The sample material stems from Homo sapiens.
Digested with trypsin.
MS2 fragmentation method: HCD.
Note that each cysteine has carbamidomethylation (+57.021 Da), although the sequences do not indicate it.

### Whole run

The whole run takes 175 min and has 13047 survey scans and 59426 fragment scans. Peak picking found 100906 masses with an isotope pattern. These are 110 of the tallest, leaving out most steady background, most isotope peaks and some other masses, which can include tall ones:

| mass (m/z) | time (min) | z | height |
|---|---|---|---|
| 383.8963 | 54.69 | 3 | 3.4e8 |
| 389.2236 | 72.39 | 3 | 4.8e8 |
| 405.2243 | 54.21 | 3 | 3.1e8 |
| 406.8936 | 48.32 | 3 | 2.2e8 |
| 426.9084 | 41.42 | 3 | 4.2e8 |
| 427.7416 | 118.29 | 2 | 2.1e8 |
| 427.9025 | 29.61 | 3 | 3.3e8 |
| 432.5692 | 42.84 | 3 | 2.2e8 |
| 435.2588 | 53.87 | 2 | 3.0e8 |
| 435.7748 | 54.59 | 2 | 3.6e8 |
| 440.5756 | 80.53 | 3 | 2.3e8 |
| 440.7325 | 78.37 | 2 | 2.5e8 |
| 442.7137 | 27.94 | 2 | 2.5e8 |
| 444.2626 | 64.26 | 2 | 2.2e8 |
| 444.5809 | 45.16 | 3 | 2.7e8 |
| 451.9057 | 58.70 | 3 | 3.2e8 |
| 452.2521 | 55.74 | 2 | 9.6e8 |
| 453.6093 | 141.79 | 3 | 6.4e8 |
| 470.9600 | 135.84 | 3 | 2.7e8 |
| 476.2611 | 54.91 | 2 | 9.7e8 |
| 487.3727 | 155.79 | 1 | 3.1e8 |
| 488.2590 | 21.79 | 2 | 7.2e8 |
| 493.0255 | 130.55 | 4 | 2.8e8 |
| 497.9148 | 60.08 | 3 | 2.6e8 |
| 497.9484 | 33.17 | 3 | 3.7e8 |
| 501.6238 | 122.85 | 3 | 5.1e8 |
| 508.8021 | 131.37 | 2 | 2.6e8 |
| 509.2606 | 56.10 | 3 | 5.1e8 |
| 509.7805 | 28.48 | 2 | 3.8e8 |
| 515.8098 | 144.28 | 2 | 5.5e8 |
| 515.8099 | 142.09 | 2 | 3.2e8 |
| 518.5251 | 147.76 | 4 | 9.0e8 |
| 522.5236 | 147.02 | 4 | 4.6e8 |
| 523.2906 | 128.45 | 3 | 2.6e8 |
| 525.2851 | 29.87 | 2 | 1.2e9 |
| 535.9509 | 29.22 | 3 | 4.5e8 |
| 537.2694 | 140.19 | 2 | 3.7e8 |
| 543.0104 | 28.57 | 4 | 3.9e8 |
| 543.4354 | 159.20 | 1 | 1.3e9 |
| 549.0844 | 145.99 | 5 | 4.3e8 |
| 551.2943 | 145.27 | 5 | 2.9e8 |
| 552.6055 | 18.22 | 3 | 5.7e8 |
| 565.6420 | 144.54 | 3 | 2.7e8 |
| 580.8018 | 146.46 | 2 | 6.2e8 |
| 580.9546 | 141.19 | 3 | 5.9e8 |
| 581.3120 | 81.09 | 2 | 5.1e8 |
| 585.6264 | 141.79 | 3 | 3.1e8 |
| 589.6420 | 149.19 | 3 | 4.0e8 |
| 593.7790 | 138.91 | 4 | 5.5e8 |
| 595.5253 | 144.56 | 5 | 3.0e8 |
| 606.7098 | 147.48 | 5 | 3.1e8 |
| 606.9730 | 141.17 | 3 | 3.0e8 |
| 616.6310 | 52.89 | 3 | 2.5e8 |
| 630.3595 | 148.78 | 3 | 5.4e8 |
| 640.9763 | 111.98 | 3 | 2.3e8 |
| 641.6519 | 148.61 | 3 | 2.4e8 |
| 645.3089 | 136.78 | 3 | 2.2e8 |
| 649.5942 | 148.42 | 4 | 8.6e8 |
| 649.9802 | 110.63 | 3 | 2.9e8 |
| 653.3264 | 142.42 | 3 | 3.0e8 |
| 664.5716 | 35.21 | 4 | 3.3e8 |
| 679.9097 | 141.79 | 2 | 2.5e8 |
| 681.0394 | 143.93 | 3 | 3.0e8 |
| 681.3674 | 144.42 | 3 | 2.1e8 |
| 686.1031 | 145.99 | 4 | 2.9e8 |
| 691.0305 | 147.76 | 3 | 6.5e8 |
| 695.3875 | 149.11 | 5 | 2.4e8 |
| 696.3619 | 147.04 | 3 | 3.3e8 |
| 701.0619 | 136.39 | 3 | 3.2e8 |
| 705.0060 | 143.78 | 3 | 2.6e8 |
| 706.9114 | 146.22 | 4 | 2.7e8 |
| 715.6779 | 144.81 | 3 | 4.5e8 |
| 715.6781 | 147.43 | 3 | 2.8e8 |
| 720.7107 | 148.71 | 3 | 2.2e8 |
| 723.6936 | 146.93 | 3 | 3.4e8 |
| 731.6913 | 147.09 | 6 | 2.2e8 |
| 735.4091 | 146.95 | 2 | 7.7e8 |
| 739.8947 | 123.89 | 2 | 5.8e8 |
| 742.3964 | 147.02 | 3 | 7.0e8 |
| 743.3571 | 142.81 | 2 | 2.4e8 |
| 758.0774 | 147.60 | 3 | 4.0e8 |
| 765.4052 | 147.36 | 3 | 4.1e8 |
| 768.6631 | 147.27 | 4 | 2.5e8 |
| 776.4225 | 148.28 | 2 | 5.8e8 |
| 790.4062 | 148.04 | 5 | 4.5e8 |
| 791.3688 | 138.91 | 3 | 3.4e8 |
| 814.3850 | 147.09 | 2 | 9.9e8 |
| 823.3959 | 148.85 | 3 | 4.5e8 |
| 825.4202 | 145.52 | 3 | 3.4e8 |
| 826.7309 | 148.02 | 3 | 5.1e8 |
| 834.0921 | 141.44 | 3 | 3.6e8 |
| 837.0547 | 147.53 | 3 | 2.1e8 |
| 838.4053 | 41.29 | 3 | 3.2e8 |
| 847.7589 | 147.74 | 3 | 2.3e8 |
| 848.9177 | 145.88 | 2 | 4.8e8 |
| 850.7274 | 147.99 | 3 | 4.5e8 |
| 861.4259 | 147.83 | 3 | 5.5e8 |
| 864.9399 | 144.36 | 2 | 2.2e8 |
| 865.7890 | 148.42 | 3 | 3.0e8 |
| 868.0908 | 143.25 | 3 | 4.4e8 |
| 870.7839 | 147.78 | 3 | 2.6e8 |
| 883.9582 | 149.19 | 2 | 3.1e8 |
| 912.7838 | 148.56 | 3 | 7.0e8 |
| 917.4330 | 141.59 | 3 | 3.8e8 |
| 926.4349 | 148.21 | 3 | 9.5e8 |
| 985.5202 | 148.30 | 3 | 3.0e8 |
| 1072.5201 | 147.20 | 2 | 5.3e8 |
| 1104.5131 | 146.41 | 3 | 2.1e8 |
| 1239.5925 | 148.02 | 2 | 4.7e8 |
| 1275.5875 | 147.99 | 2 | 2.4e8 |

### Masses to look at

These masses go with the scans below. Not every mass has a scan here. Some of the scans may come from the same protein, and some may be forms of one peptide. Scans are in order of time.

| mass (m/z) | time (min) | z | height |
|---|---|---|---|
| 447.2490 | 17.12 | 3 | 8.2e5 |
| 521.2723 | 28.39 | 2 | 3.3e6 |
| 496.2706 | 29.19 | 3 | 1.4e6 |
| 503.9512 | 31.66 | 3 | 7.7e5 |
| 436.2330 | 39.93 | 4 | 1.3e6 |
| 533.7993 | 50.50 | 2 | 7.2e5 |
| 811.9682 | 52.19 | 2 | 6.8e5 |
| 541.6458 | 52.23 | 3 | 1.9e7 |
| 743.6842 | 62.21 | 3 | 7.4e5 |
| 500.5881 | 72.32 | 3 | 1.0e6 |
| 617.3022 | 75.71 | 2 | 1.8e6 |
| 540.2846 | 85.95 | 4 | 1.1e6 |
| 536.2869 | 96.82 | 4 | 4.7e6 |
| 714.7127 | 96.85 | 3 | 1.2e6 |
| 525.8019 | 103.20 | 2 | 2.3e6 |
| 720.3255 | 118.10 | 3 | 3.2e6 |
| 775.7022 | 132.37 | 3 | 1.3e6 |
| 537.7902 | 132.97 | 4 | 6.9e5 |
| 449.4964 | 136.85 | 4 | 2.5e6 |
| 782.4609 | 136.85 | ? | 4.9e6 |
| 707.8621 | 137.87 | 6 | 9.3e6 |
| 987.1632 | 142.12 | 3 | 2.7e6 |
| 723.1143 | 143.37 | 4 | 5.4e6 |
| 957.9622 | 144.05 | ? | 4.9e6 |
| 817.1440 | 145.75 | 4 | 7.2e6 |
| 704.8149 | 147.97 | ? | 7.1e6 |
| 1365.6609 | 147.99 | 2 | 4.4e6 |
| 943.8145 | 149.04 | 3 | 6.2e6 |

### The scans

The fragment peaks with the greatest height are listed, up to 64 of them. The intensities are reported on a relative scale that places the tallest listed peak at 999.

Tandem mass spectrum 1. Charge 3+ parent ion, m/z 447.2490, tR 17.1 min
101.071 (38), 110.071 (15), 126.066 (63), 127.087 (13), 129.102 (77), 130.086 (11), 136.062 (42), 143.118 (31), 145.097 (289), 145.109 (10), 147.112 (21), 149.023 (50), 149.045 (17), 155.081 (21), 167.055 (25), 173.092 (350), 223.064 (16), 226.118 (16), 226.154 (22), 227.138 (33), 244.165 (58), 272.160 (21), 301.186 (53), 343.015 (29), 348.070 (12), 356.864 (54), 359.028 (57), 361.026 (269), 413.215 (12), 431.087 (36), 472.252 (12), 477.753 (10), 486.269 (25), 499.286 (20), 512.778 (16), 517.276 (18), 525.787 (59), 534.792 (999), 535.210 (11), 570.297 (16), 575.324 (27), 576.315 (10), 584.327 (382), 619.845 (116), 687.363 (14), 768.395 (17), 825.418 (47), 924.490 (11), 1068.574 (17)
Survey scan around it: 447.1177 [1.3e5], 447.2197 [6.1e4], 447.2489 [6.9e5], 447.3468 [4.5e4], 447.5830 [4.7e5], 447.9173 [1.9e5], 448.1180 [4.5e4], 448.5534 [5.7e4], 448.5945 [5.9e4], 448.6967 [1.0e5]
Suggested sequence: TAVPQRTSPTGPK
Chance of being right: 0.99
Fragment matches: 101.071 is imm(Q), 129.102 is y1-H2O, 130.086 is y1-NH3, 145.097 is a2, 147.112 is y1, 155.081 is b2-H2O, 173.092 is b2, 226.118 is PQ internal, 226.154 is y2-H2O, 227.138 is y2-NH3, 244.165 is y2, 272.160 is b3, 301.186 is y3, 356.864 is y10³⁺, 477.753 is y9-NH3²⁺, 486.269 is y9²⁺, 499.286 is y5, 525.787 is y10-H2O²⁺, 534.792 is y10²⁺, 570.297 is PQRTS internal, 575.324 is y11-H2O²⁺, 584.327 is y11²⁺, 619.845 is y12²⁺, 687.363 is y7, 1068.574 is y10

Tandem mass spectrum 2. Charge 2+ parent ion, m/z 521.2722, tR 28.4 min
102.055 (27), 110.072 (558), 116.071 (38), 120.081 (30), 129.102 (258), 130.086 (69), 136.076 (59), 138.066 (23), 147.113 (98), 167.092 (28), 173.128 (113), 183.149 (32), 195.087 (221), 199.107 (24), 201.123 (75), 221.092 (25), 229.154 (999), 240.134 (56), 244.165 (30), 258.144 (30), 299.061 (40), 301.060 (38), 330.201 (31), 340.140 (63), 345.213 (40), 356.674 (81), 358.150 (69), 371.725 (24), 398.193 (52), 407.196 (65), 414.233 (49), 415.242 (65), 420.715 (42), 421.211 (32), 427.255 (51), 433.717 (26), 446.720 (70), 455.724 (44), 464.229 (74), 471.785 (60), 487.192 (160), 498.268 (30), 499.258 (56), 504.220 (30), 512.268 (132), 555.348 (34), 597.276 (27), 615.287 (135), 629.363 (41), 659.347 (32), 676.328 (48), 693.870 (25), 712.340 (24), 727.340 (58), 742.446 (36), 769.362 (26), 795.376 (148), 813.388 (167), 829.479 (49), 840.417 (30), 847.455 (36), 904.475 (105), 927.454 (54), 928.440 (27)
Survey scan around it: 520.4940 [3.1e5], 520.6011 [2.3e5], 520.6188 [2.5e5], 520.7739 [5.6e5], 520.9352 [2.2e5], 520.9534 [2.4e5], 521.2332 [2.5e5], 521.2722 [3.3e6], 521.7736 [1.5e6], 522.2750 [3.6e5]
Suggested sequence: HGYEKPTPI
Chance of being right: 0.99
Fragment matches: 102.055 is imm(E), 110.072 is imm(H), 136.076 is imm(Y), 167.092 is a2, 195.087 is b2, 199.107 is PT internal, 221.092 is GY internal, 229.154 is y2, 240.134 is EK-H2O internal, 258.144 is EK internal, 330.201 is y3, 340.140 is b3-H2O, 356.674 is b6²⁺, 358.150 is b3, 398.193 is b7-H2O²⁺, 407.196 is b7²⁺, 421.211 is YEK internal, 427.255 is y4, 446.720 is b8-H2O²⁺, 455.724 is b8²⁺, 487.192 is b4, 512.268 is precursor-H2O²⁺, 555.348 is y5, 597.276 is b5-H2O, 615.287 is b5, 712.340 is b6, 795.376 is b7-H2O, 813.388 is b7, 847.455 is y7, 904.475 is y8

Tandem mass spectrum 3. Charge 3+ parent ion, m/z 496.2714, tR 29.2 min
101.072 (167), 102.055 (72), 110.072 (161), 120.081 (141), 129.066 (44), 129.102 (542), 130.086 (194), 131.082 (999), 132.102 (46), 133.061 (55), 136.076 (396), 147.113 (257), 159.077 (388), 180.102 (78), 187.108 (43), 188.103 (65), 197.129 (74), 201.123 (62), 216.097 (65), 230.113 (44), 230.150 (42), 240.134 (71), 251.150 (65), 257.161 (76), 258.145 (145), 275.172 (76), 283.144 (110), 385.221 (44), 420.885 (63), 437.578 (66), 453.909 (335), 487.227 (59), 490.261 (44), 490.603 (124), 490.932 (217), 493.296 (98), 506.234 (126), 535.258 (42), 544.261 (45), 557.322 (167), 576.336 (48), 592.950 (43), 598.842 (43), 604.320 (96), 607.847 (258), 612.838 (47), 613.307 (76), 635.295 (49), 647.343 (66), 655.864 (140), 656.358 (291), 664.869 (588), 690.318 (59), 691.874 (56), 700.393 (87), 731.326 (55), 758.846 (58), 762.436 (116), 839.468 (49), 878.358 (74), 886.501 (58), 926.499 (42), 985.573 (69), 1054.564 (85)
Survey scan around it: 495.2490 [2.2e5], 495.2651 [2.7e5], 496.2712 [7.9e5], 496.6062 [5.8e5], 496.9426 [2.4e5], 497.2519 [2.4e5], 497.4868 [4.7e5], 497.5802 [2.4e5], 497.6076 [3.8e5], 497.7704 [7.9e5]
Suggested sequence: SANTQVVREVQQK
Chance of being right: 0.99
Fragment matches: 101.072 is imm(Q), 102.055 is imm(E), 129.102 is y1-H2O, 130.086 is y1-NH3, 131.082 is a2, 147.113 is y1, 159.077 is b2, 188.103 is NT-CO internal, 216.097 is NT internal, 230.113 is TQ internal, 257.161 is y2-H2O, 258.145 is y2-NH3, 275.172 is y2, 385.221 is y6-H2O²⁺, 493.296 is y8²⁺, 557.322 is y9²⁺, 598.842 is y10-H2O²⁺, 607.847 is y10²⁺, 655.864 is y11-H2O²⁺, 656.358 is y11-NH3²⁺, 664.869 is y11²⁺, 691.874 is y12-NH3²⁺, 700.393 is y12²⁺, 985.573 is y8

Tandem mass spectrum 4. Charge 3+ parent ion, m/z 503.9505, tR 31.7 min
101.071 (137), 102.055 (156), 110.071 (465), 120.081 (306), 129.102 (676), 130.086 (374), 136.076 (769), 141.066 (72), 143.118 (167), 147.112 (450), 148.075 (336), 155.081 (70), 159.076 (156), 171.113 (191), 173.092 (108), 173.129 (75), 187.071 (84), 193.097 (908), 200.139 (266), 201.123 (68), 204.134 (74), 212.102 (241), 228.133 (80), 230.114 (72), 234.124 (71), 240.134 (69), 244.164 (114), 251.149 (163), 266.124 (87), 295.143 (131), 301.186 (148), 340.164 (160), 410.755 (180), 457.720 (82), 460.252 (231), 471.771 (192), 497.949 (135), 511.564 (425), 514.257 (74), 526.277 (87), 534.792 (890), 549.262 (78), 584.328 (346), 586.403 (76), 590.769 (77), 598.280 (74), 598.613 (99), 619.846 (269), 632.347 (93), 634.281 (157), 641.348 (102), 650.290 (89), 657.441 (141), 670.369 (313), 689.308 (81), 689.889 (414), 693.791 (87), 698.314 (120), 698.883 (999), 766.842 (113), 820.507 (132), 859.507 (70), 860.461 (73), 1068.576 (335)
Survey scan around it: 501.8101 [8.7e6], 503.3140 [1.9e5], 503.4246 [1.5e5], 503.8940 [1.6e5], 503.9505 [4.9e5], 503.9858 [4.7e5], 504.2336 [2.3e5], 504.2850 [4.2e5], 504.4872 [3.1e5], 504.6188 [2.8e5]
Compared with scan 1, this peptide measures about 170.10 Da heavier. Shared peaks include that scan's y1, y2, y3, y10, y10²⁺, y11²⁺ and y12²⁺.
Suggested sequence: IGTAVPQRTSPTGPK
Chance of being right: 0.99
Fragment matches: 101.071 is imm(Q), 129.102 is y1-H2O, 130.086 is y1-NH3, 143.118 is a2, 147.112 is y1, 171.113 is b2, 212.102 is GTA-H2O internal, 230.114 is GTA internal, 244.164 is y2, 301.186 is y3, 497.949 is precursor-H2O³⁺, 526.277 is y10-NH3²⁺, 534.792 is y10²⁺, 584.328 is y11²⁺, 619.846 is y12²⁺, 670.369 is y13²⁺, 698.883 is y14²⁺, 1068.576 is y10

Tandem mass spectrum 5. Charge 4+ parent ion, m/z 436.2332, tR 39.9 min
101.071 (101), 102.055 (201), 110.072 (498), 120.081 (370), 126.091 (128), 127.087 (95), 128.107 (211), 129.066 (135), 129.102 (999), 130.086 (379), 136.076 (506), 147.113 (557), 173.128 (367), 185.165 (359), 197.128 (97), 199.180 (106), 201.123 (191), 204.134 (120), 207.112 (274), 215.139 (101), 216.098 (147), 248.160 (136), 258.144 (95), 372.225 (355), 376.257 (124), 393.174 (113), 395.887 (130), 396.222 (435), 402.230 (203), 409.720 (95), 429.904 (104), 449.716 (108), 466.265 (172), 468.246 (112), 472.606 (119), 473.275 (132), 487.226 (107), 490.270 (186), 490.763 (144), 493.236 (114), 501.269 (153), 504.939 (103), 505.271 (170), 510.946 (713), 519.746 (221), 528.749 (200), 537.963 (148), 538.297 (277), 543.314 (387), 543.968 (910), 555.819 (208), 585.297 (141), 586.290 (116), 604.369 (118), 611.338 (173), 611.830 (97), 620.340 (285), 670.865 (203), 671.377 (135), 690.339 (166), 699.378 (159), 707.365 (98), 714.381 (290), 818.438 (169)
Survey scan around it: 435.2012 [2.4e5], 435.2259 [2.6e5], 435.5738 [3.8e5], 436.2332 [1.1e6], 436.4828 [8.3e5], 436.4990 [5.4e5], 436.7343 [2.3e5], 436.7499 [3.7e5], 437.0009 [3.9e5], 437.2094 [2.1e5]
Suggested sequence: VTNSTELQHQLDKTK
Chance of being right: 0.99
Fragment matches: 101.071 is imm(Q), 102.055 is imm(E), 110.072 is imm(H), 126.091 is y3³⁺, 129.102 is y1-H2O, 130.086 is y1-NH3, 147.113 is y1, 173.128 is a2, 201.123 is b2, 248.160 is y2, 376.257 is y3, 473.275 is y4-H2O, 490.270 is y8-H2O²⁺, 490.763 is y8-NH3²⁺, 555.819 is y9²⁺, 604.369 is y5, 611.338 is y10-H2O²⁺, 611.830 is y10-NH3²⁺, 620.340 is y10²⁺, 670.865 is y11²⁺, 714.381 is y12²⁺

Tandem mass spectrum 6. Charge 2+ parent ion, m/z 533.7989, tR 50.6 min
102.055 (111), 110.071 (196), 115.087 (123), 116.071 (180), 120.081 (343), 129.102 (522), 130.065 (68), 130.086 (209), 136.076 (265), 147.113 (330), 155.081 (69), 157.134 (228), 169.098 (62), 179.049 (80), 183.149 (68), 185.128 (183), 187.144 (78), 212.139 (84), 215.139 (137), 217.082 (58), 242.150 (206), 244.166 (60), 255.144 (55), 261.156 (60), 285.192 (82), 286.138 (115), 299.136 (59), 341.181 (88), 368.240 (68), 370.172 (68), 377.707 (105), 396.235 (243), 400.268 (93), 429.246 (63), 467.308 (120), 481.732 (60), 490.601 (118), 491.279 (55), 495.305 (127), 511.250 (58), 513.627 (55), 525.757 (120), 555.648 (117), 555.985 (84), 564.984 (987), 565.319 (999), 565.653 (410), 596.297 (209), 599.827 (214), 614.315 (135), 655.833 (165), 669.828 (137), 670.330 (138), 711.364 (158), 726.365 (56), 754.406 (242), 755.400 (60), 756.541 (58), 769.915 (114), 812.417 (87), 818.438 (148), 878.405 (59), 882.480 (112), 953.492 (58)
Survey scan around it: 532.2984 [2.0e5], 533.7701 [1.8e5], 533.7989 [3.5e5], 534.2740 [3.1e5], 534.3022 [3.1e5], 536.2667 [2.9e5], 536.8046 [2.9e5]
Suggested sequence: LAGAPLDNAPK
Chance of being right: 0.99
Fragment matches: 129.102 is y1-H2O, 130.086 is y1-NH3, 147.113 is y1, 157.134 is a2, 185.128 is b2, 242.150 is b3, 244.166 is y2, 377.707 is y7²⁺, 429.246 is y4, 754.406 is y7

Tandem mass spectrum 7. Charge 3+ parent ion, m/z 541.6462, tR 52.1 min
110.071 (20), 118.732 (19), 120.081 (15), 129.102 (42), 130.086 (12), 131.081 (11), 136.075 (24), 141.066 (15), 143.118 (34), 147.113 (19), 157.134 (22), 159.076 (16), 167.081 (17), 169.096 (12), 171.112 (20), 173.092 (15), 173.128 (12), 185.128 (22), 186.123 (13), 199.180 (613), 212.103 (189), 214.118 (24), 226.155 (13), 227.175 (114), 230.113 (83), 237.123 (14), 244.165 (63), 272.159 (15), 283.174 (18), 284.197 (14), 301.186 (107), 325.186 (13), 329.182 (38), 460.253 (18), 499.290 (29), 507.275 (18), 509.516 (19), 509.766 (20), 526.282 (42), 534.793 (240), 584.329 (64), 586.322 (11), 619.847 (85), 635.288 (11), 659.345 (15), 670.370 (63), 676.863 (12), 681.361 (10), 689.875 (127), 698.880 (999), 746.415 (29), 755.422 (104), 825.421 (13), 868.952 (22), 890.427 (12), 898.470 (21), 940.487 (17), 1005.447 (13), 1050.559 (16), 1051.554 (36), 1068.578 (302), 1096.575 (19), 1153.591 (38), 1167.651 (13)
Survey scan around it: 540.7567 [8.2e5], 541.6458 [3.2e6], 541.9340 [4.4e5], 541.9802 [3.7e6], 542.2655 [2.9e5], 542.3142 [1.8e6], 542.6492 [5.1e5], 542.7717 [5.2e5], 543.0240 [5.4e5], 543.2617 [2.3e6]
Relative to scan 4, this peptide measures about 113.09 Da heavier. The peaks in common include scan 4's y2, y3, y10, y10²⁺, y11²⁺, y12²⁺, y13²⁺ and y14²⁺. Moved by the same mass: that scan's b2 to 284.197 (b3 here).
Suggested sequence: LIGTAVPQRTSPTGPK
Chance of being right: 0.99
Fragment matches: 129.102 is y1-H2O, 130.086 is y1-NH3, 131.081 is GT-CO internal, 141.066 is GT-H2O internal, 143.118 is IG-CO internal, 147.113 is y1, 159.076 is GT internal, 171.112 is IG internal, 173.092 is TA internal, 199.180 is a2, 212.103 is GTA-H2O internal, 226.155 is y2-H2O, 227.175 is b2, 230.113 is GTA internal, 244.165 is y2, 272.159 is IGT internal, 283.174 is y3-H2O, 284.197 is b3, 301.186 is y3, 325.186 is VPQ internal, 329.182 is GTAV internal, 499.290 is y5, 526.282 is y10-NH3²⁺, 534.793 is y10²⁺, 584.329 is y11²⁺, 586.322 is y6, 619.847 is y12²⁺, 670.370 is y13²⁺, 689.875 is y14-H2O²⁺, 698.880 is y14²⁺, 746.415 is y15-H2O²⁺, 755.422 is y15²⁺, 1050.559 is y10-H2O, 1051.554 is y10-NH3, 1068.578 is y10, 1167.651 is y11

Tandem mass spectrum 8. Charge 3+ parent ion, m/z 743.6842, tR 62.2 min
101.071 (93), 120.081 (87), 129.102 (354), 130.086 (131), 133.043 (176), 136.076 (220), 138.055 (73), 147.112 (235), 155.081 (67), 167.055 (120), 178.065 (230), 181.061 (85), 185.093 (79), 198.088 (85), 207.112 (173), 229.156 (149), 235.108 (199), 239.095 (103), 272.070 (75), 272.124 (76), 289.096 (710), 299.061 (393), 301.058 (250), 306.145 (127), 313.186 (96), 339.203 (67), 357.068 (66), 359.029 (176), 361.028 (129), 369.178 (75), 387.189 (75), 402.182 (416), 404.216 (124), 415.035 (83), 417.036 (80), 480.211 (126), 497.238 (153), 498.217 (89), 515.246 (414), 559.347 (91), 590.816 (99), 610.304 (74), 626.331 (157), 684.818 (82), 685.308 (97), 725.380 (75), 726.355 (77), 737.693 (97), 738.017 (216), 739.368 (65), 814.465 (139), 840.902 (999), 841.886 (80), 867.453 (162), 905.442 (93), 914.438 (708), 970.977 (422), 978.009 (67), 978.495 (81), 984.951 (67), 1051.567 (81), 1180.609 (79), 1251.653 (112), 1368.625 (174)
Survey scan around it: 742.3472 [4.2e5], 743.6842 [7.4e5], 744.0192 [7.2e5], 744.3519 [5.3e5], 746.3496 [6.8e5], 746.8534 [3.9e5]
Suggested sequence: CQIFPSKPVSREDQCSYK
Chance of being right: 0.90
Fragment matches: 101.071 is imm(Q), 120.081 is imm(F), 129.102 is y1-H2O, 130.086 is y1-NH3, 133.043 is a1, 136.076 is imm(Y), 147.112 is y1, 185.093 is PS internal, 272.070 is b2-NH3, 289.096 is b2, 313.186 is PSK internal, 402.182 is b3, 684.818 is y11²⁺, 685.308 is y5, 737.693 is precursor-H2O³⁺, 738.017 is precursor-NH3³⁺, 840.902 is y14²⁺, 905.442 is y15-H2O²⁺, 914.438 is y15²⁺, 970.977 is y16²⁺, 1368.625 is y11

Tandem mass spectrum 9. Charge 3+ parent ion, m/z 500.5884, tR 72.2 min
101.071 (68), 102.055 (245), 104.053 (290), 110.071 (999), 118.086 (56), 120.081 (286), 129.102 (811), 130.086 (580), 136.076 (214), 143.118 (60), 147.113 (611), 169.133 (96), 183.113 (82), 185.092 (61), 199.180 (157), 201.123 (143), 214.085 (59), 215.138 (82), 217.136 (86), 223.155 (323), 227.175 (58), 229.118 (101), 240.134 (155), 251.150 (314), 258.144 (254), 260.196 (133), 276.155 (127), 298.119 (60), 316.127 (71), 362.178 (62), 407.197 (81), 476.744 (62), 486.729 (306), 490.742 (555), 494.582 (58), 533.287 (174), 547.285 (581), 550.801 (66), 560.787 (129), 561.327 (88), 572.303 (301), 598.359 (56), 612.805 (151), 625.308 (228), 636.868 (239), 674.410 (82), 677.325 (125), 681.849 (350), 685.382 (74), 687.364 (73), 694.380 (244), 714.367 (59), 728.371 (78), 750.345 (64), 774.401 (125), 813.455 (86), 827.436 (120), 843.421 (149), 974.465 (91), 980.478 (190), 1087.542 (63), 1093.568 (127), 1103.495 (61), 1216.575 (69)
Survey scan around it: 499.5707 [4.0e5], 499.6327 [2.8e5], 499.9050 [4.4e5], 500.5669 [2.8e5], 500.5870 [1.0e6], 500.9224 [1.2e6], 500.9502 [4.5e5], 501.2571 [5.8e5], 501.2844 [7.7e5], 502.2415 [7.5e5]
Suggested sequence: HLESRVEEIMEK
Chance of being right: 0.99
Fragment matches: 102.055 is imm(E), 104.053 is imm(M), 110.071 is imm(H), 129.102 is y1-H2O, 130.086 is y1-NH3, 147.113 is y1, 201.123 is VE-CO internal, 223.155 is a2, 229.118 is VE internal, 251.150 is b2, 258.144 is y2-H2O, 276.155 is y2, 362.178 is b3-H2O, 407.197 is y3, 490.742 is b8²⁺, 494.582 is precursor-H2O³⁺, 547.285 is b9²⁺, 560.787 is y9²⁺, 612.805 is b10²⁺, 625.308 is y10²⁺, 677.325 is b11²⁺, 681.849 is y11²⁺, 980.478 is b8, 1093.568 is b9

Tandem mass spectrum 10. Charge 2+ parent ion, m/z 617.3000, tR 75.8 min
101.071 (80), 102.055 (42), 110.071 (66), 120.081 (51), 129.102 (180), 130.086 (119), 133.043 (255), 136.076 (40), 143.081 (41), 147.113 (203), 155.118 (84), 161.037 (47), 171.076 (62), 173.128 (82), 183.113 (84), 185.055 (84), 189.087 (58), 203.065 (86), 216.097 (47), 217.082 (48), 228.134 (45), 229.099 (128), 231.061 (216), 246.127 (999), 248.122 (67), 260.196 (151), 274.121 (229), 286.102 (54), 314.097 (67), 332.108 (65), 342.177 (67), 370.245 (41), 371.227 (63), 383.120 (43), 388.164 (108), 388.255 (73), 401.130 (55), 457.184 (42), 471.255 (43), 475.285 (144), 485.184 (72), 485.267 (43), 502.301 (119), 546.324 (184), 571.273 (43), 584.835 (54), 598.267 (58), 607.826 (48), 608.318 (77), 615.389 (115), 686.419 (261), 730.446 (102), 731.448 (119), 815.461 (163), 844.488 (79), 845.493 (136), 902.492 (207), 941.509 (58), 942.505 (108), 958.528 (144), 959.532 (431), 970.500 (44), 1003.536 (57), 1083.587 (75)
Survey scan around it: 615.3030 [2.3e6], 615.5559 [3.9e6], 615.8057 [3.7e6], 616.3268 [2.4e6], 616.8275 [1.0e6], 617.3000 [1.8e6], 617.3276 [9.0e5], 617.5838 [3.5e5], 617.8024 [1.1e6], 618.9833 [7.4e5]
Suggested sequence: DDTSEALNQLK
Chance of being right: 0.99
Fragment matches: 101.071 is imm(Q), 102.055 is imm(E), 129.102 is y1-H2O, 130.086 is y1-NH3, 147.113 is y1, 203.065 is a2, 231.061 is b2, 260.196 is y2, 314.097 is b3-H2O, 332.108 is b3, 370.245 is y3-H2O, 371.227 is y3-NH3, 388.255 is y3, 401.130 is b4-H2O, 485.267 is y4-NH3, 502.301 is y4, 686.419 is y6, 815.461 is y7, 902.492 is y8, 1003.536 is y9

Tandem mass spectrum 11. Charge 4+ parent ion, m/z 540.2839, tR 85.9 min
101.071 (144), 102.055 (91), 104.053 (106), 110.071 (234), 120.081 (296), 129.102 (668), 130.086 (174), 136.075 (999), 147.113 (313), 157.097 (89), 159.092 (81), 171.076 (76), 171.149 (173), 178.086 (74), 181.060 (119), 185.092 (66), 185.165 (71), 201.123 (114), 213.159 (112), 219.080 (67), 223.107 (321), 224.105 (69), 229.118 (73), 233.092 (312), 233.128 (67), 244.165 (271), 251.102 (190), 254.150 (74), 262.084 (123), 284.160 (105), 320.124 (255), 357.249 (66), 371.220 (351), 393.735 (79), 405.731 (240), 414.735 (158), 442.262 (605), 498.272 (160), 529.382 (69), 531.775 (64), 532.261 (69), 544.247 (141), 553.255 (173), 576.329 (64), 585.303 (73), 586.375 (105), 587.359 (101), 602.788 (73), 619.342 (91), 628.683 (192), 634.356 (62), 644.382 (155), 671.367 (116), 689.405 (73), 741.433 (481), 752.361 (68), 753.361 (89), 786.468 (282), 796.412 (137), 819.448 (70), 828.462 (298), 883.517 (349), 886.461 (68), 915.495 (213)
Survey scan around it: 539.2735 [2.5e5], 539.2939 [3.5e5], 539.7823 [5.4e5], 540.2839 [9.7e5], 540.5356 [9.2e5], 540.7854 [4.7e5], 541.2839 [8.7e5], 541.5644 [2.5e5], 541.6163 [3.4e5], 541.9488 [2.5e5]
Suggested sequence: NM[Oxidation]QTSGRLSNVAPPCILRK
Chance of being right: 0.90
Fragment matches: 101.071 is imm(Q), 104.053 is imm(M), 129.102 is y1-H2O, 130.086 is y1-NH3, 147.113 is y1, 262.084 is b2, 393.735 is y6²⁺, 442.262 is y7²⁺, 529.382 is y4, 544.247 is b10-H2O²⁺, 553.255 is b10²⁺, 602.788 is b11²⁺, 619.342 is y11-NH3²⁺, 689.405 is y5, 786.468 is y6, 883.517 is y7

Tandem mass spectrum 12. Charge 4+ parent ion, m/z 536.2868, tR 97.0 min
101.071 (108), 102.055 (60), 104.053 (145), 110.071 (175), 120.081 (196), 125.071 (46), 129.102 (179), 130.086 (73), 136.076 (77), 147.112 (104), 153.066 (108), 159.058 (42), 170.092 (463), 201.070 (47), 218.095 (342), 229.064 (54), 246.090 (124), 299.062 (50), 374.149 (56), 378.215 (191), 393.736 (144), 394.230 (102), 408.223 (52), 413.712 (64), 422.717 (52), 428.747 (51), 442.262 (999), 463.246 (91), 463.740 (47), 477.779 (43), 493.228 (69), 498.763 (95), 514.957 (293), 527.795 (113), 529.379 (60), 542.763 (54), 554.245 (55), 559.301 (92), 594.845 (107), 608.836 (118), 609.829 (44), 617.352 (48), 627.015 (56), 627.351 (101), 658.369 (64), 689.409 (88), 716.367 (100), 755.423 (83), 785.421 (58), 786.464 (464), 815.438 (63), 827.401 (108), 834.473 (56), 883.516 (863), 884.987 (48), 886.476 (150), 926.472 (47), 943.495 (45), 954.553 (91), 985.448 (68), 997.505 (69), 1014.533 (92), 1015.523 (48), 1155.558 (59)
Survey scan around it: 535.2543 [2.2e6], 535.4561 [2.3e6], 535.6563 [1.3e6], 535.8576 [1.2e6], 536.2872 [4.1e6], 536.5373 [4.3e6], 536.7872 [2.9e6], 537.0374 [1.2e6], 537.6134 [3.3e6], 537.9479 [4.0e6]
Relative to scan 11, the neutral mass is about 15.99 Da lighter. Recurring here: that scan's y1, y4, y5, y6, y6²⁺, y7 and y7²⁺. Shifted by that mass: that scan's b2 to 246.090.
Suggested sequence: NMQTSGRLSNVAPPCILRK
Chance of being right: 0.99
Fragment matches: 101.071 is imm(Q), 104.053 is imm(M), 129.102 is y1-H2O, 130.086 is y1-NH3, 147.112 is y1, 218.095 is a2, 229.064 is b2-NH3, 246.090 is b2, 374.149 is b3, 393.736 is y6²⁺, 442.262 is y7²⁺, 477.779 is y8²⁺, 529.379 is y4, 689.409 is y5, 786.464 is y6, 834.473 is y15²⁺, 883.516 is y7, 884.987 is y16²⁺, 954.553 is y8, 1014.533 is y18²⁺

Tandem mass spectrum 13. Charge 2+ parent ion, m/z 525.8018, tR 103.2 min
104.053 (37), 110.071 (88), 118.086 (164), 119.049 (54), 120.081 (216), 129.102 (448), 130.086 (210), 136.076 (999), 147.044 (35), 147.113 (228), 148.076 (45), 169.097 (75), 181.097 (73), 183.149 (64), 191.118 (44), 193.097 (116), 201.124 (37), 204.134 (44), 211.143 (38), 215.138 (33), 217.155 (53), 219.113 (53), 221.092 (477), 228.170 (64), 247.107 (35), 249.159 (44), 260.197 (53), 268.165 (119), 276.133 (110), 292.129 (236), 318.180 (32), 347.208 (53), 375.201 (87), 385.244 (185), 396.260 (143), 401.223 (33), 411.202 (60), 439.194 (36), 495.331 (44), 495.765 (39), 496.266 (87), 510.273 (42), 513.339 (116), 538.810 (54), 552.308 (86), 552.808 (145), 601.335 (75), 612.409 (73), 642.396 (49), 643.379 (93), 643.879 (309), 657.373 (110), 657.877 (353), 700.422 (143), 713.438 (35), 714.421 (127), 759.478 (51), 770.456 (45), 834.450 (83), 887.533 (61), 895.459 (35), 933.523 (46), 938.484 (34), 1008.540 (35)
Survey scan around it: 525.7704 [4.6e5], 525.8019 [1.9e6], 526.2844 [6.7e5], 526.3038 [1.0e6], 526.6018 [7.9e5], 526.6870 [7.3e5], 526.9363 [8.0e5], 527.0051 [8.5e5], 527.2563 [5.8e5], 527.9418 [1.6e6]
Suggested sequence: YGAFVKPAVV
Chance of being right: 0.99
Fragment matches: 118.086 is y1, 120.081 is imm(F), 136.076 is imm(Y), 193.097 is a2, 217.155 is y2, 221.092 is b2, 268.165 is PAV internal, 276.133 is GAF internal, 292.129 is b3, 318.180 is AFV internal, 375.201 is GAFV internal, 385.244 is y4, 396.260 is VKPA internal, 411.202 is a4, 439.194 is b4, 513.339 is y5, 612.409 is y6, 759.478 is y7, 834.450 is b8, 887.533 is y9, 933.523 is b9

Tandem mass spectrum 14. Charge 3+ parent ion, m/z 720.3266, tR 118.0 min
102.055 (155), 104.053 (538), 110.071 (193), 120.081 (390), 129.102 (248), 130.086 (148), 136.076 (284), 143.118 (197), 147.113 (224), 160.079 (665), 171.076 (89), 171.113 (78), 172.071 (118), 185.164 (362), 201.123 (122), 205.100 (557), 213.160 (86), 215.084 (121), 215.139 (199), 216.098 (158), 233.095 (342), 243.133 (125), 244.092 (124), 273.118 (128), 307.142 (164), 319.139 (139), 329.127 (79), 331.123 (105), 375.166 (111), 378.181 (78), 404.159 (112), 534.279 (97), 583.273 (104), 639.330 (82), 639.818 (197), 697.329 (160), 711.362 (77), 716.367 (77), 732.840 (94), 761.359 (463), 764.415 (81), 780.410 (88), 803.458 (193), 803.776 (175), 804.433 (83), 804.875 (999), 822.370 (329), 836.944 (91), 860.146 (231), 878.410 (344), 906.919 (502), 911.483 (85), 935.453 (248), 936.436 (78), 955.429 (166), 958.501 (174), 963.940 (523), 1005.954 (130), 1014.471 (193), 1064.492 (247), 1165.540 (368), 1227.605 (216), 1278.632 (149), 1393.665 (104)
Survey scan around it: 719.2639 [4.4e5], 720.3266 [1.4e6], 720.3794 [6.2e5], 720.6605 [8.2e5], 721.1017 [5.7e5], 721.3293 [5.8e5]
Suggested sequence: MTNGFSGADLTEICQRACK
Chance of being right: 0.99
Fragment matches: 102.055 is imm(E), 104.053 is imm(M), 120.081 is imm(F), 129.102 is y1-H2O, 130.086 is y1-NH3, 147.113 is y1, 172.071 is NG internal, 205.100 is a2, 215.084 is b2-H2O, 215.139 is LT internal, 216.098 is TN internal, 233.095 is b2, 243.133 is EI internal, 244.092 is GAD internal, 273.118 is TNG internal, 307.142 is y2, 319.139 is a3, 329.127 is b3-H2O, 331.123 is SGAD internal, 378.181 is y3, 404.159 is b4, 534.279 is y4, 583.273 is y9²⁺, 639.818 is y10²⁺, 697.329 is y11²⁺, 732.840 is y12²⁺, 761.359 is y13²⁺, 804.875 is y14²⁺, 822.370 is y6, 878.410 is y15²⁺, 906.919 is y16²⁺, 935.453 is y7, 955.429 is y17-NH3²⁺, 963.940 is y17²⁺, 1005.954 is y18-NH3²⁺, 1014.471 is y18²⁺, 1064.492 is y8, 1165.540 is y9, 1278.632 is y10, 1393.665 is y11

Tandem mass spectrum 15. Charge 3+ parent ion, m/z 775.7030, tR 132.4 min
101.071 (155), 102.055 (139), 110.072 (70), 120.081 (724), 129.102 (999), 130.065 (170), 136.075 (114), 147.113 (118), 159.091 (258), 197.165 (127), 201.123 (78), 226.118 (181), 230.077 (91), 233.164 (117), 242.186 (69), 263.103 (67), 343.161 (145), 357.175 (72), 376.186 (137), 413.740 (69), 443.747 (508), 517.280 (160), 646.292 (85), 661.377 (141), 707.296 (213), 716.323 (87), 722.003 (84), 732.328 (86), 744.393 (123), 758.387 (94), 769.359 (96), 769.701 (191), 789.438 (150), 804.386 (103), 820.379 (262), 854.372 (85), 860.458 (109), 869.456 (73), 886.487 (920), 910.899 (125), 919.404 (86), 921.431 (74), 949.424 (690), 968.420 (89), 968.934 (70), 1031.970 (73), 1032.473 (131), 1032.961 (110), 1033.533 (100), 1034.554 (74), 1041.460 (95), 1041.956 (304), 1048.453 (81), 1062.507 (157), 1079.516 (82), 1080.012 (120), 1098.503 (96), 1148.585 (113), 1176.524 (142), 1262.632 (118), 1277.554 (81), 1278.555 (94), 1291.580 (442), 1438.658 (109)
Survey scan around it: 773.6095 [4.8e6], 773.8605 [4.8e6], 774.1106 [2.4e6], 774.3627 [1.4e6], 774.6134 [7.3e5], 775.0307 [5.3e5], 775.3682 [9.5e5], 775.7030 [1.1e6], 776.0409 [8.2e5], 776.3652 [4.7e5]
Suggested sequence: RYEEELEINDFPQTARWK as its M+1 isotope
Chance of being right: 0.90
Fragment matches: 101.071 is imm(Q), 102.055 is imm(E), 120.081 is imm(F), 129.102 is y1-H2O, 136.075 is imm(Y), 147.113 is y1, 159.091 is imm(W), 226.118 is PQ internal, 230.077 is ND internal, 263.103 is DF internal, 343.161 is IND internal, 357.175 is EIN internal, 443.747 is y7²⁺, 517.280 is y8²⁺, 646.292 is b10²⁺, 661.377 is y5, 707.296 is b5, 769.701 is precursor-NH3³⁺, 789.438 is y6, 820.379 is b6, 869.456 is y7-NH3, 886.487 is y7, 921.431 is a7, 949.424 is b7, 1062.507 is b8, 1148.585 is y9, 1262.632 is y10, 1291.580 is b10, 1438.658 is b11

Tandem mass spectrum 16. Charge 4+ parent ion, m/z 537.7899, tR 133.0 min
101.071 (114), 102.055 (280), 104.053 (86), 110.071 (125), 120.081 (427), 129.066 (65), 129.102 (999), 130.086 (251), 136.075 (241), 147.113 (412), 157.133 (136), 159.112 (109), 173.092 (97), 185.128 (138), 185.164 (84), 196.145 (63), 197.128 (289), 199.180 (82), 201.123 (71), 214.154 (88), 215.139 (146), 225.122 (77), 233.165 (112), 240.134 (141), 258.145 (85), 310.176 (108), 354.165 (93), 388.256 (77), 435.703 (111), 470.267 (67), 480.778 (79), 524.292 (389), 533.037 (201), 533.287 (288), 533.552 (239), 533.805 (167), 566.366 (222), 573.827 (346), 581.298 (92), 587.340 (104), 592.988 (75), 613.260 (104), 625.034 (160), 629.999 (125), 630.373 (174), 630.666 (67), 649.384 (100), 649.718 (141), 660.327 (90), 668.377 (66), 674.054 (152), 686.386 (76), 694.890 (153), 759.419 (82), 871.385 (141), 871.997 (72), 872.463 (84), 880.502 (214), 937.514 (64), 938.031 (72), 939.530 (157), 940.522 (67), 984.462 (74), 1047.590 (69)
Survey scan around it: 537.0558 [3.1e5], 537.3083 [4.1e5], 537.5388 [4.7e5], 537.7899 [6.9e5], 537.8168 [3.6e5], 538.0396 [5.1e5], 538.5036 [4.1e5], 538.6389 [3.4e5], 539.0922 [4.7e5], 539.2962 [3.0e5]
Suggested sequence: QLEMEKEIVSSTRLDLQK as its M+1 isotope
Chance of being right: 0.90
Fragment matches: 101.071 is a1, 102.055 is imm(E), 104.053 is imm(M), 129.102 is y1-H2O, 130.086 is y1-NH3, 147.113 is y1, 214.154 is a2, 225.122 is b2-NH3, 258.145 is y2-NH3, 354.165 is b3-NH3, 388.256 is y3, 435.703 is b7-H2O²⁺, 480.778 is y8²⁺, 524.292 is y9²⁺, 533.037 is precursor-H2O⁴⁺, 533.287 is precursor-NH3⁴⁺, 573.827 is y10²⁺, 592.988 is y15³⁺, 613.260 is b5-H2O, 630.373 is y11²⁺, 694.890 is y12²⁺, 871.385 is b7-NH3, 984.462 is b8-NH3

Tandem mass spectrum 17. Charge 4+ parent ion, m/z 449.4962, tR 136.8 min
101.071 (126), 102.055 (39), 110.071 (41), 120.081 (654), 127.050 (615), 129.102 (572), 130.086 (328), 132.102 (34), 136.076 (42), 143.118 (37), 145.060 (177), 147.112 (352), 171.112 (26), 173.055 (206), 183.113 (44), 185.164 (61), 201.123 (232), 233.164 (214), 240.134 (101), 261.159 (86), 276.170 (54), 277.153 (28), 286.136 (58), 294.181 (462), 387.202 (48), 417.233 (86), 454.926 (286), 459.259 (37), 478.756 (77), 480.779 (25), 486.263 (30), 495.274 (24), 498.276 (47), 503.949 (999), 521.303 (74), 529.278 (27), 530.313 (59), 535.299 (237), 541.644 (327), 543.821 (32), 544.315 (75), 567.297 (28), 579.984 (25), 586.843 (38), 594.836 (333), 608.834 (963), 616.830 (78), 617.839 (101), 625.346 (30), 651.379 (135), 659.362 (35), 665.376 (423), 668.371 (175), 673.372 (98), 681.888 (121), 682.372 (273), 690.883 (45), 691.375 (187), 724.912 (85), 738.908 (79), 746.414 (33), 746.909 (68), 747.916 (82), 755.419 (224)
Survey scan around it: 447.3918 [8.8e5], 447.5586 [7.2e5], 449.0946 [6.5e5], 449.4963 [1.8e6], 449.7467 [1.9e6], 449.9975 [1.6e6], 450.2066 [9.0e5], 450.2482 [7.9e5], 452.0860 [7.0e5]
Suggested sequence: GDIFLVRGGMRAVEFK
Chance of being right: 0.90
Fragment matches: 102.055 is imm(E), 120.081 is imm(F), 129.102 is y1-H2O, 130.086 is y1-NH3, 143.118 is AV-CO internal, 145.060 is a2, 147.112 is y1, 171.112 is AV internal, 173.055 is b2, 233.164 is IF-CO internal, 261.159 is IF internal, 276.170 is y2-H2O, 277.153 is y2-NH3, 286.136 is b3, 294.181 is y2, 417.233 is y11³⁺, 454.926 is y12³⁺, 503.949 is y13³⁺, 541.644 is y14³⁺, 567.297 is y10-NH3²⁺, 579.984 is y15³⁺, 616.830 is y11-NH3²⁺, 625.346 is y11²⁺, 673.372 is y12-NH3²⁺, 681.888 is y12²⁺, 746.414 is y13-H2O²⁺, 746.909 is y13-NH3²⁺, 755.419 is y13²⁺

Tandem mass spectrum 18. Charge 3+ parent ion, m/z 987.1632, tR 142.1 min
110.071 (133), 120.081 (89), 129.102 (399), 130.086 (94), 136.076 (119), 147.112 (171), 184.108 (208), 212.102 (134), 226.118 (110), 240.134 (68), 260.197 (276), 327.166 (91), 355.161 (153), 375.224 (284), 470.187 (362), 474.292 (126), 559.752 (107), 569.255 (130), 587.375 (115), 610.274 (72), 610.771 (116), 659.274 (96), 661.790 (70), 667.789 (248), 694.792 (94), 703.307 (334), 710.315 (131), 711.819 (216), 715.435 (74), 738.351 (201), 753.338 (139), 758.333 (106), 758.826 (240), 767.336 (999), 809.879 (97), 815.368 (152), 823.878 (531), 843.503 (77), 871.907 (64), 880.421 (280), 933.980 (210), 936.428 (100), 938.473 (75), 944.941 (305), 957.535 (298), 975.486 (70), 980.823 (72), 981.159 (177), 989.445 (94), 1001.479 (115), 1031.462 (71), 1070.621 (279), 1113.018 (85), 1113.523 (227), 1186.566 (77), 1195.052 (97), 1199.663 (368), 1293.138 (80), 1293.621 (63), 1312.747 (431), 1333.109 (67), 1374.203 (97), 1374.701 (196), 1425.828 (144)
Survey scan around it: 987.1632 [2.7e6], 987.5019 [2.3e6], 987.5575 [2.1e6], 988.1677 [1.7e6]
Suggested sequence: NPPSARN[Deamidated]GGHETDAQILELNQQLVDLK as its M+1 isotope
Chance of being right: 0.90
Fragment matches: 110.071 is imm(H), 129.102 is y1-H2O, 130.086 is y1-NH3, 147.112 is y1, 184.108 is a2, 212.102 is b2, 260.197 is y2, 375.224 is y3, 474.292 is y4, 559.752 is b11²⁺, 587.375 is y5, 610.274 is b12²⁺, 610.771 is b12²⁺ M+1, 659.274 is b13-NH3²⁺, 667.789 is b13²⁺, 694.792 is b14-NH3²⁺, 703.307 is b14²⁺, 715.435 is y6, 738.351 is b7, 758.333 is b15-H2O²⁺, 758.826 is b15-NH3²⁺, 767.336 is b15²⁺, 815.368 is b16-NH3²⁺, 823.878 is b16²⁺, 871.907 is b17-NH3²⁺, 880.421 is b17²⁺, 936.428 is b18-NH3²⁺, 944.941 is b18²⁺, 957.535 is y8, 980.823 is precursor-H2O³⁺, 981.159 is precursor-NH3³⁺, 989.445 is b10, 1001.479 is b19²⁺, 1070.621 is y9, 1113.523 is b21-H2O²⁺, 1186.566 is b22²⁺, 1199.663 is y10, 1312.747 is y11, 1374.203 is y25²⁺, 1374.701 is y25²⁺ M+1, 1425.828 is y12

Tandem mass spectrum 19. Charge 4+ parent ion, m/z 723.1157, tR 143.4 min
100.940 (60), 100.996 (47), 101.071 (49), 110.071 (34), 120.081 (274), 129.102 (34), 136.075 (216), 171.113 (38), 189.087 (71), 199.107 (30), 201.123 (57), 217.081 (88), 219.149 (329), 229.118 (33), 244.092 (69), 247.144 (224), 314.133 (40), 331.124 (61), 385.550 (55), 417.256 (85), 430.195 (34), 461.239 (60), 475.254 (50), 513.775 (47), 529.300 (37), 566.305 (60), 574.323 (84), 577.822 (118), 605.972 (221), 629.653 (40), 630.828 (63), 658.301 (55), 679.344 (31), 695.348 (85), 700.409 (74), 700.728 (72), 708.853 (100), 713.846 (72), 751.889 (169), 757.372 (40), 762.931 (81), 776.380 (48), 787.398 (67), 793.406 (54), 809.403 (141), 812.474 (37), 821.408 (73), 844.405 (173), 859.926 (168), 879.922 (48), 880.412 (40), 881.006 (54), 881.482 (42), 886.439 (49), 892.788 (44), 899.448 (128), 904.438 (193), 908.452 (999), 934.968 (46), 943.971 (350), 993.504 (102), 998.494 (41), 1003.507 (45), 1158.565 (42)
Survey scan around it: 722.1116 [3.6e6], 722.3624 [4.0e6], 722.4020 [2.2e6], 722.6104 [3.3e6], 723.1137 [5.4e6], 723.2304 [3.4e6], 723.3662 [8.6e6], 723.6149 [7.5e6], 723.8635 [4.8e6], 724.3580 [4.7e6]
Suggested sequence: FVVDLSDQVAPTDIEEGMRVGVDRNK
Chance of being right: 0.99
Fragment matches: 101.071 is imm(Q), 120.081 is imm(F), 129.102 is y1-H2O, 171.113 is VA internal, 189.087 is TD-CO internal, 199.107 is PT internal, 201.123 is LS internal, 217.081 is TD internal, 219.149 is a2, 229.118 is DL internal, 244.092 is DQ internal, 247.144 is b2, 314.133 is PTD internal, 331.124 is SDQ internal, 417.256 is y3, 430.195 is SDQV internal, 461.239 is b4, 566.305 is y10²⁺, 574.323 is b5, 605.972 is y16³⁺, 629.653 is y17³⁺, 630.828 is y11²⁺, 695.348 is y12²⁺, 751.889 is y13²⁺, 776.380 is b7, 809.403 is y14²⁺, 859.926 is y15²⁺, 899.448 is y16-H2O²⁺, 904.438 is b8, 908.452 is y16²⁺, 934.968 is y17-H2O²⁺, 943.971 is y17²⁺, 993.504 is y18²⁺, 1003.507 is b9, 1158.565 is y21²⁺

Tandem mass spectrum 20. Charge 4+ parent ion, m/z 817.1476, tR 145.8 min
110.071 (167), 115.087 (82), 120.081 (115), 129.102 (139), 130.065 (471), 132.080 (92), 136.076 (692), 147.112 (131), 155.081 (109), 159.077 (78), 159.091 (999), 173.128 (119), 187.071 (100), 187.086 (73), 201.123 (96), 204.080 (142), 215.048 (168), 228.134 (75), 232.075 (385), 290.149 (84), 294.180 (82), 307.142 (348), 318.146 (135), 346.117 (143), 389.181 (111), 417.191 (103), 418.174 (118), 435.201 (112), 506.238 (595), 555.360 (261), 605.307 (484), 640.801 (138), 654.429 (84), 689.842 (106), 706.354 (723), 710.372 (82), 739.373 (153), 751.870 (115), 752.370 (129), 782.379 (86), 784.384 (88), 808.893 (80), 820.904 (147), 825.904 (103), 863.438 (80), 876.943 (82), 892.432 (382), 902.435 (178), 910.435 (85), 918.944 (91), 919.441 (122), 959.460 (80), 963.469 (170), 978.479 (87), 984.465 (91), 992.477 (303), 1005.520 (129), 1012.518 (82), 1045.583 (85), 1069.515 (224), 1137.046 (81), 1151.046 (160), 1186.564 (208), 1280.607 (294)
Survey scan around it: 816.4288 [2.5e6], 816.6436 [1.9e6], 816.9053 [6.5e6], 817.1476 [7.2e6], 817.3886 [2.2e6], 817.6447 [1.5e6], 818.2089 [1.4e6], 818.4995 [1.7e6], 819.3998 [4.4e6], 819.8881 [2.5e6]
Suggested sequence: ACNLNLIGRPSTEHSWFPGYAWTVAQCK as its M+2 isotope
Chance of being right: 0.99
Fragment matches: 110.071 is imm(H), 120.081 is imm(F), 129.102 is y1-H2O, 136.076 is imm(Y), 147.112 is y1, 155.081 is PG internal, 159.091 is imm(W), 173.128 is TV-CO internal, 201.123 is TV internal, 204.080 is a2, 228.134 is NL internal, 232.075 is b2, 307.142 is y2, 318.146 is PGY internal, 346.117 is b3, 389.181 is PGYA internal, 417.191 is y3-H2O, 418.174 is y3-NH3, 435.201 is y3, 506.238 is y4, 605.307 is y5, 640.801 is y11²⁺, 706.354 is y6, 825.904 is b15²⁺, 892.432 is y7, 910.435 is b16-NH3²⁺, 918.944 is b16²⁺, 919.441 is b16²⁺ M+1, 963.469 is y8, 992.477 is b17²⁺, 1069.515 is b19²⁺, 1151.046 is b20²⁺, 1186.564 is b21²⁺, 1280.607 is y11

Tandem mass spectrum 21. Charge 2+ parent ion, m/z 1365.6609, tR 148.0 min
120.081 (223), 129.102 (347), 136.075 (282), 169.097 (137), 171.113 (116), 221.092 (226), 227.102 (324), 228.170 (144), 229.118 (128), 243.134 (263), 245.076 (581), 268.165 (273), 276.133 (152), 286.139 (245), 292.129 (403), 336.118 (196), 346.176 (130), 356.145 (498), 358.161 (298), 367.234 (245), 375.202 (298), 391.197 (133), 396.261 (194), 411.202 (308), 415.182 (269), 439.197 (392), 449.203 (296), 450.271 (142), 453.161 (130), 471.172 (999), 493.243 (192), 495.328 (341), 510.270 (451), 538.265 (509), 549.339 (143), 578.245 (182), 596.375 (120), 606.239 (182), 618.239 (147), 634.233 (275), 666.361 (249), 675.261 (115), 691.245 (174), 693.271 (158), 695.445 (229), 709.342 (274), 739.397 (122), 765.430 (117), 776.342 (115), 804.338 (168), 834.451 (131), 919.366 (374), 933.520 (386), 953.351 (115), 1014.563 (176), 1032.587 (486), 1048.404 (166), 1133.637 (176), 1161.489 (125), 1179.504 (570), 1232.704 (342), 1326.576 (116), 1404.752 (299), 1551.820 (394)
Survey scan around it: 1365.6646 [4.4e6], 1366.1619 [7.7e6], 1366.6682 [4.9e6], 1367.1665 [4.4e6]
Compared with scan 13, the neutral mass is about 1679.72 Da heavier. The peaks in common include that scan's b2, b3, b4, b8 and b9.
Suggested sequence: YGAFVKPAVVTVGDFPEEDYGLDEI
Chance of being right: 0.99
Fragment matches: 120.081 is imm(F), 136.075 is imm(Y), 221.092 is b2, 243.134 is y2-H2O, 268.165 is PAV internal, 276.133 is GAF internal, 286.139 is GLD internal, 292.129 is b3, 336.118 is DYG internal, 356.145 is PEE internal, 358.161 is y3-H2O, 367.234 is PAVV internal, 375.202 is GAFV internal, 396.261 is VKPA internal, 411.202 is a4, 415.182 is GLDE internal, 439.197 is b4, 449.203 is DYGL internal, 471.172 is PEED internal, 510.270 is a5, 538.265 is b5, 634.233 is PEEDY internal, 666.361 is b6, 709.342 is y6, 834.451 is b8, 933.520 is b9, 1032.587 is b10, 1133.637 is b11, 1161.489 is y10-H2O, 1179.504 is y10, 1232.704 is b12, 1326.576 is y11, 1404.752 is b14, 1551.820 is b15

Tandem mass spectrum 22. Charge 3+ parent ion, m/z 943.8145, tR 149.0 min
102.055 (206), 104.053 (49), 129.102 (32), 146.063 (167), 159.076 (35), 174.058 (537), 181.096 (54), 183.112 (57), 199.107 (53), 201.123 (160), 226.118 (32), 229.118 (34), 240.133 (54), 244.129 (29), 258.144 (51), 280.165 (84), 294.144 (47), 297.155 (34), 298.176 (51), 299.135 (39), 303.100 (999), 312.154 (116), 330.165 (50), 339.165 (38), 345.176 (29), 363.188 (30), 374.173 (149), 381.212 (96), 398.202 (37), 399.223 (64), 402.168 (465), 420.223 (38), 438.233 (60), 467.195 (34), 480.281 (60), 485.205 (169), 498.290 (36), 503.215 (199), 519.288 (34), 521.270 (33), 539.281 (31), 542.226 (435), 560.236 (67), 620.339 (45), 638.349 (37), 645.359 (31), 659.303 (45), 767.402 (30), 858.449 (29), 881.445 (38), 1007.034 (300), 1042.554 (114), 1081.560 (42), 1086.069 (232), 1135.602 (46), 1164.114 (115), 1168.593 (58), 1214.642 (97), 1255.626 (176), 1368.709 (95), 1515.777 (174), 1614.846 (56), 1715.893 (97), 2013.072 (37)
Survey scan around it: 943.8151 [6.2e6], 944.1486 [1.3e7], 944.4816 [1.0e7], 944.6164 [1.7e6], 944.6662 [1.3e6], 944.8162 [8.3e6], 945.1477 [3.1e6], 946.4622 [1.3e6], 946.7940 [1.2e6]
Suggested sequence: [Acetyl]-MEVTGVSAPTVTVFISSSLNTFRSEK
Chance of being right: 0.99
Fragment matches: 102.055 is imm(E), 104.053 is imm(M), 129.102 is y1-H2O, 146.063 is a1, 159.076 is TG internal, 174.058 is b1, 181.096 is PT-H2O internal, 183.112 is VT-H2O internal, 199.107 is PT internal, 201.123 is VT internal, 226.118 is GVS-H2O internal, 229.118 is EV internal, 244.129 is GVS internal, 258.144 is y2-H2O, 280.165 is PTV-H2O internal, 298.176 is PTV internal, 303.100 is b2, 312.154 is EVT-H2O internal, 330.165 is EVT internal, 345.176 is y3-H2O, 363.188 is y3, 374.173 is a3, 399.223 is PTVT internal, 402.168 is b3, 485.205 is b4-H2O, 498.290 is PTVTV internal, 503.215 is b4, 519.288 is y4, 542.226 is b5-H2O, 560.236 is b5, 645.359 is PTVTVF internal, 659.303 is b6, 767.402 is y6, 858.449 is y15²⁺, 881.445 is y7, 1007.034 is y18²⁺, 1042.554 is y19²⁺, 1081.560 is y9, 1086.069 is y20²⁺, 1135.602 is y21²⁺, 1164.114 is y22²⁺, 1168.593 is y10, 1214.642 is y23²⁺, 1255.626 is y11, 1368.709 is y12, 1515.777 is y13, 1614.846 is y14, 1715.893 is y15, 2013.072 is y18

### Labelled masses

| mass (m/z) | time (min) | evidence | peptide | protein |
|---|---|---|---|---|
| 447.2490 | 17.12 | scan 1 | TAVPQRTSPTGPK | MAPRE3 |
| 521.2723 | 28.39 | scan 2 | HGYEKPTPI | DDX46 |
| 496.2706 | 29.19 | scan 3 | SANTQVVREVQQK | ARHGAP1 |
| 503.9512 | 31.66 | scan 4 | IGTAVPQRTSPTGPK | MAPRE3 |
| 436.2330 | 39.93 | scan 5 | VTNSTELQHQLDKTK | EEA1 |
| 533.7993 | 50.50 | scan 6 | LAGAPLDNAPK | MRPL12 |
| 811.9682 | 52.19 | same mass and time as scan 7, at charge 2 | LIGTAVPQRTSPTGPK | MAPRE3 |
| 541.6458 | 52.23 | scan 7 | LIGTAVPQRTSPTGPK | MAPRE3 |
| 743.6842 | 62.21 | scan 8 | CQIFPSKPVSREDQCSYK | CRBN |
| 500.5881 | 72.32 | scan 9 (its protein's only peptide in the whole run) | HLESRVEEIMEK | PPM1B (rests on one peptide) |
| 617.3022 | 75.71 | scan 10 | DDTSEALNQLK | ARHGAP1 |
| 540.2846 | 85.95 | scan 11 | NM[Oxidation]QTSGRLSNVAPPCILRK | MAPRE3 |
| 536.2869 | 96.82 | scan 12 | NMQTSGRLSNVAPPCILRK | MAPRE3 |
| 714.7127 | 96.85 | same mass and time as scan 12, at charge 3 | NMQTSGRLSNVAPPCILRK | MAPRE3 |
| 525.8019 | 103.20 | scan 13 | YGAFVKPAVV | TBCB |
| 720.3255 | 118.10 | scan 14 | MTNGFSGADLTEICQRACK | VCP |
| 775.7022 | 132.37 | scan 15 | RYEEELEINDFPQTARWK as its M+1 isotope | DDX46 |
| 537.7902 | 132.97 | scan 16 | QLEMEKEIVSSTRLDLQK as its M+1 isotope | EEA1 |
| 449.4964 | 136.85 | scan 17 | GDIFLVRGGMRAVEFK | VCP |
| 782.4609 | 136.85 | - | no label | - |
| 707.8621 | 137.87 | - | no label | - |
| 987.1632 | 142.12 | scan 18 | NPPSARN[Deamidated]GGHETDAQILELNQQLVDLK as its M+1 isotope | MAPRE3 |
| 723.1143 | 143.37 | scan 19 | FVVDLSDQVAPTDIEEGMRVGVDRNK | PSMC2 |
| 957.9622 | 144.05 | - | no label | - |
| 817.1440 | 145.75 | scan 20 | ACNLNLIGRPSTEHSWFPGYAWTVAQCK as its M+2 isotope | CRBN |
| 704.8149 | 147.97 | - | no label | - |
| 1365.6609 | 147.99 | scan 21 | YGAFVKPAVVTVGDFPEEDYGLDEI | TBCB |
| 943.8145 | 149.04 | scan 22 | [Acetyl]-MEVTGVSAPTVTVFISSSLNTFRSEK | TBCB |

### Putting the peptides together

- Scans 1, 4, 7, 11, 12 and 18: 5 peptides of Microtubule-associated protein RP/EB family member 3 (MAPRE3, Q9UPY8). These scans cover residues 152-213 of its 281 residues.
- Scans 2 and 15: 2 peptides of Probable ATP-dependent RNA helicase DDX46 (DDX46, Q7L014). These scans cover residues 390-398 and 931-948 of its 1031 residues.
- Scans 3 and 10: 2 peptides of Rho GTPase-activating protein 1 (ARHGAP1, Q07960). These scans cover residues 14-24 and 284-296 of its 439 residues.
- Scans 5 and 16: 2 peptides of Early endosome antigen 1 (EEA1, Q15075). These scans cover residues 473-487 and 773-790 of its 1411 residues.
- Scans 8 and 20: 2 peptides of Protein cereblon (CRBN, Q96SW2). These scans cover residues 205-222 and 365-392 of its 442 residues.
- Scans 13, 21 and 22: 3 peptides of Tubulin-folding cofactor B (TBCB, Q99426). These scans cover residues 1-26 and 220-244 of its 244 residues.
- Scans 14 and 17: 2 peptides of Transitional endoplasmic reticulum ATPase (VCP, P55072). These scans cover residues 149-164 and 678-696 of its 806 residues.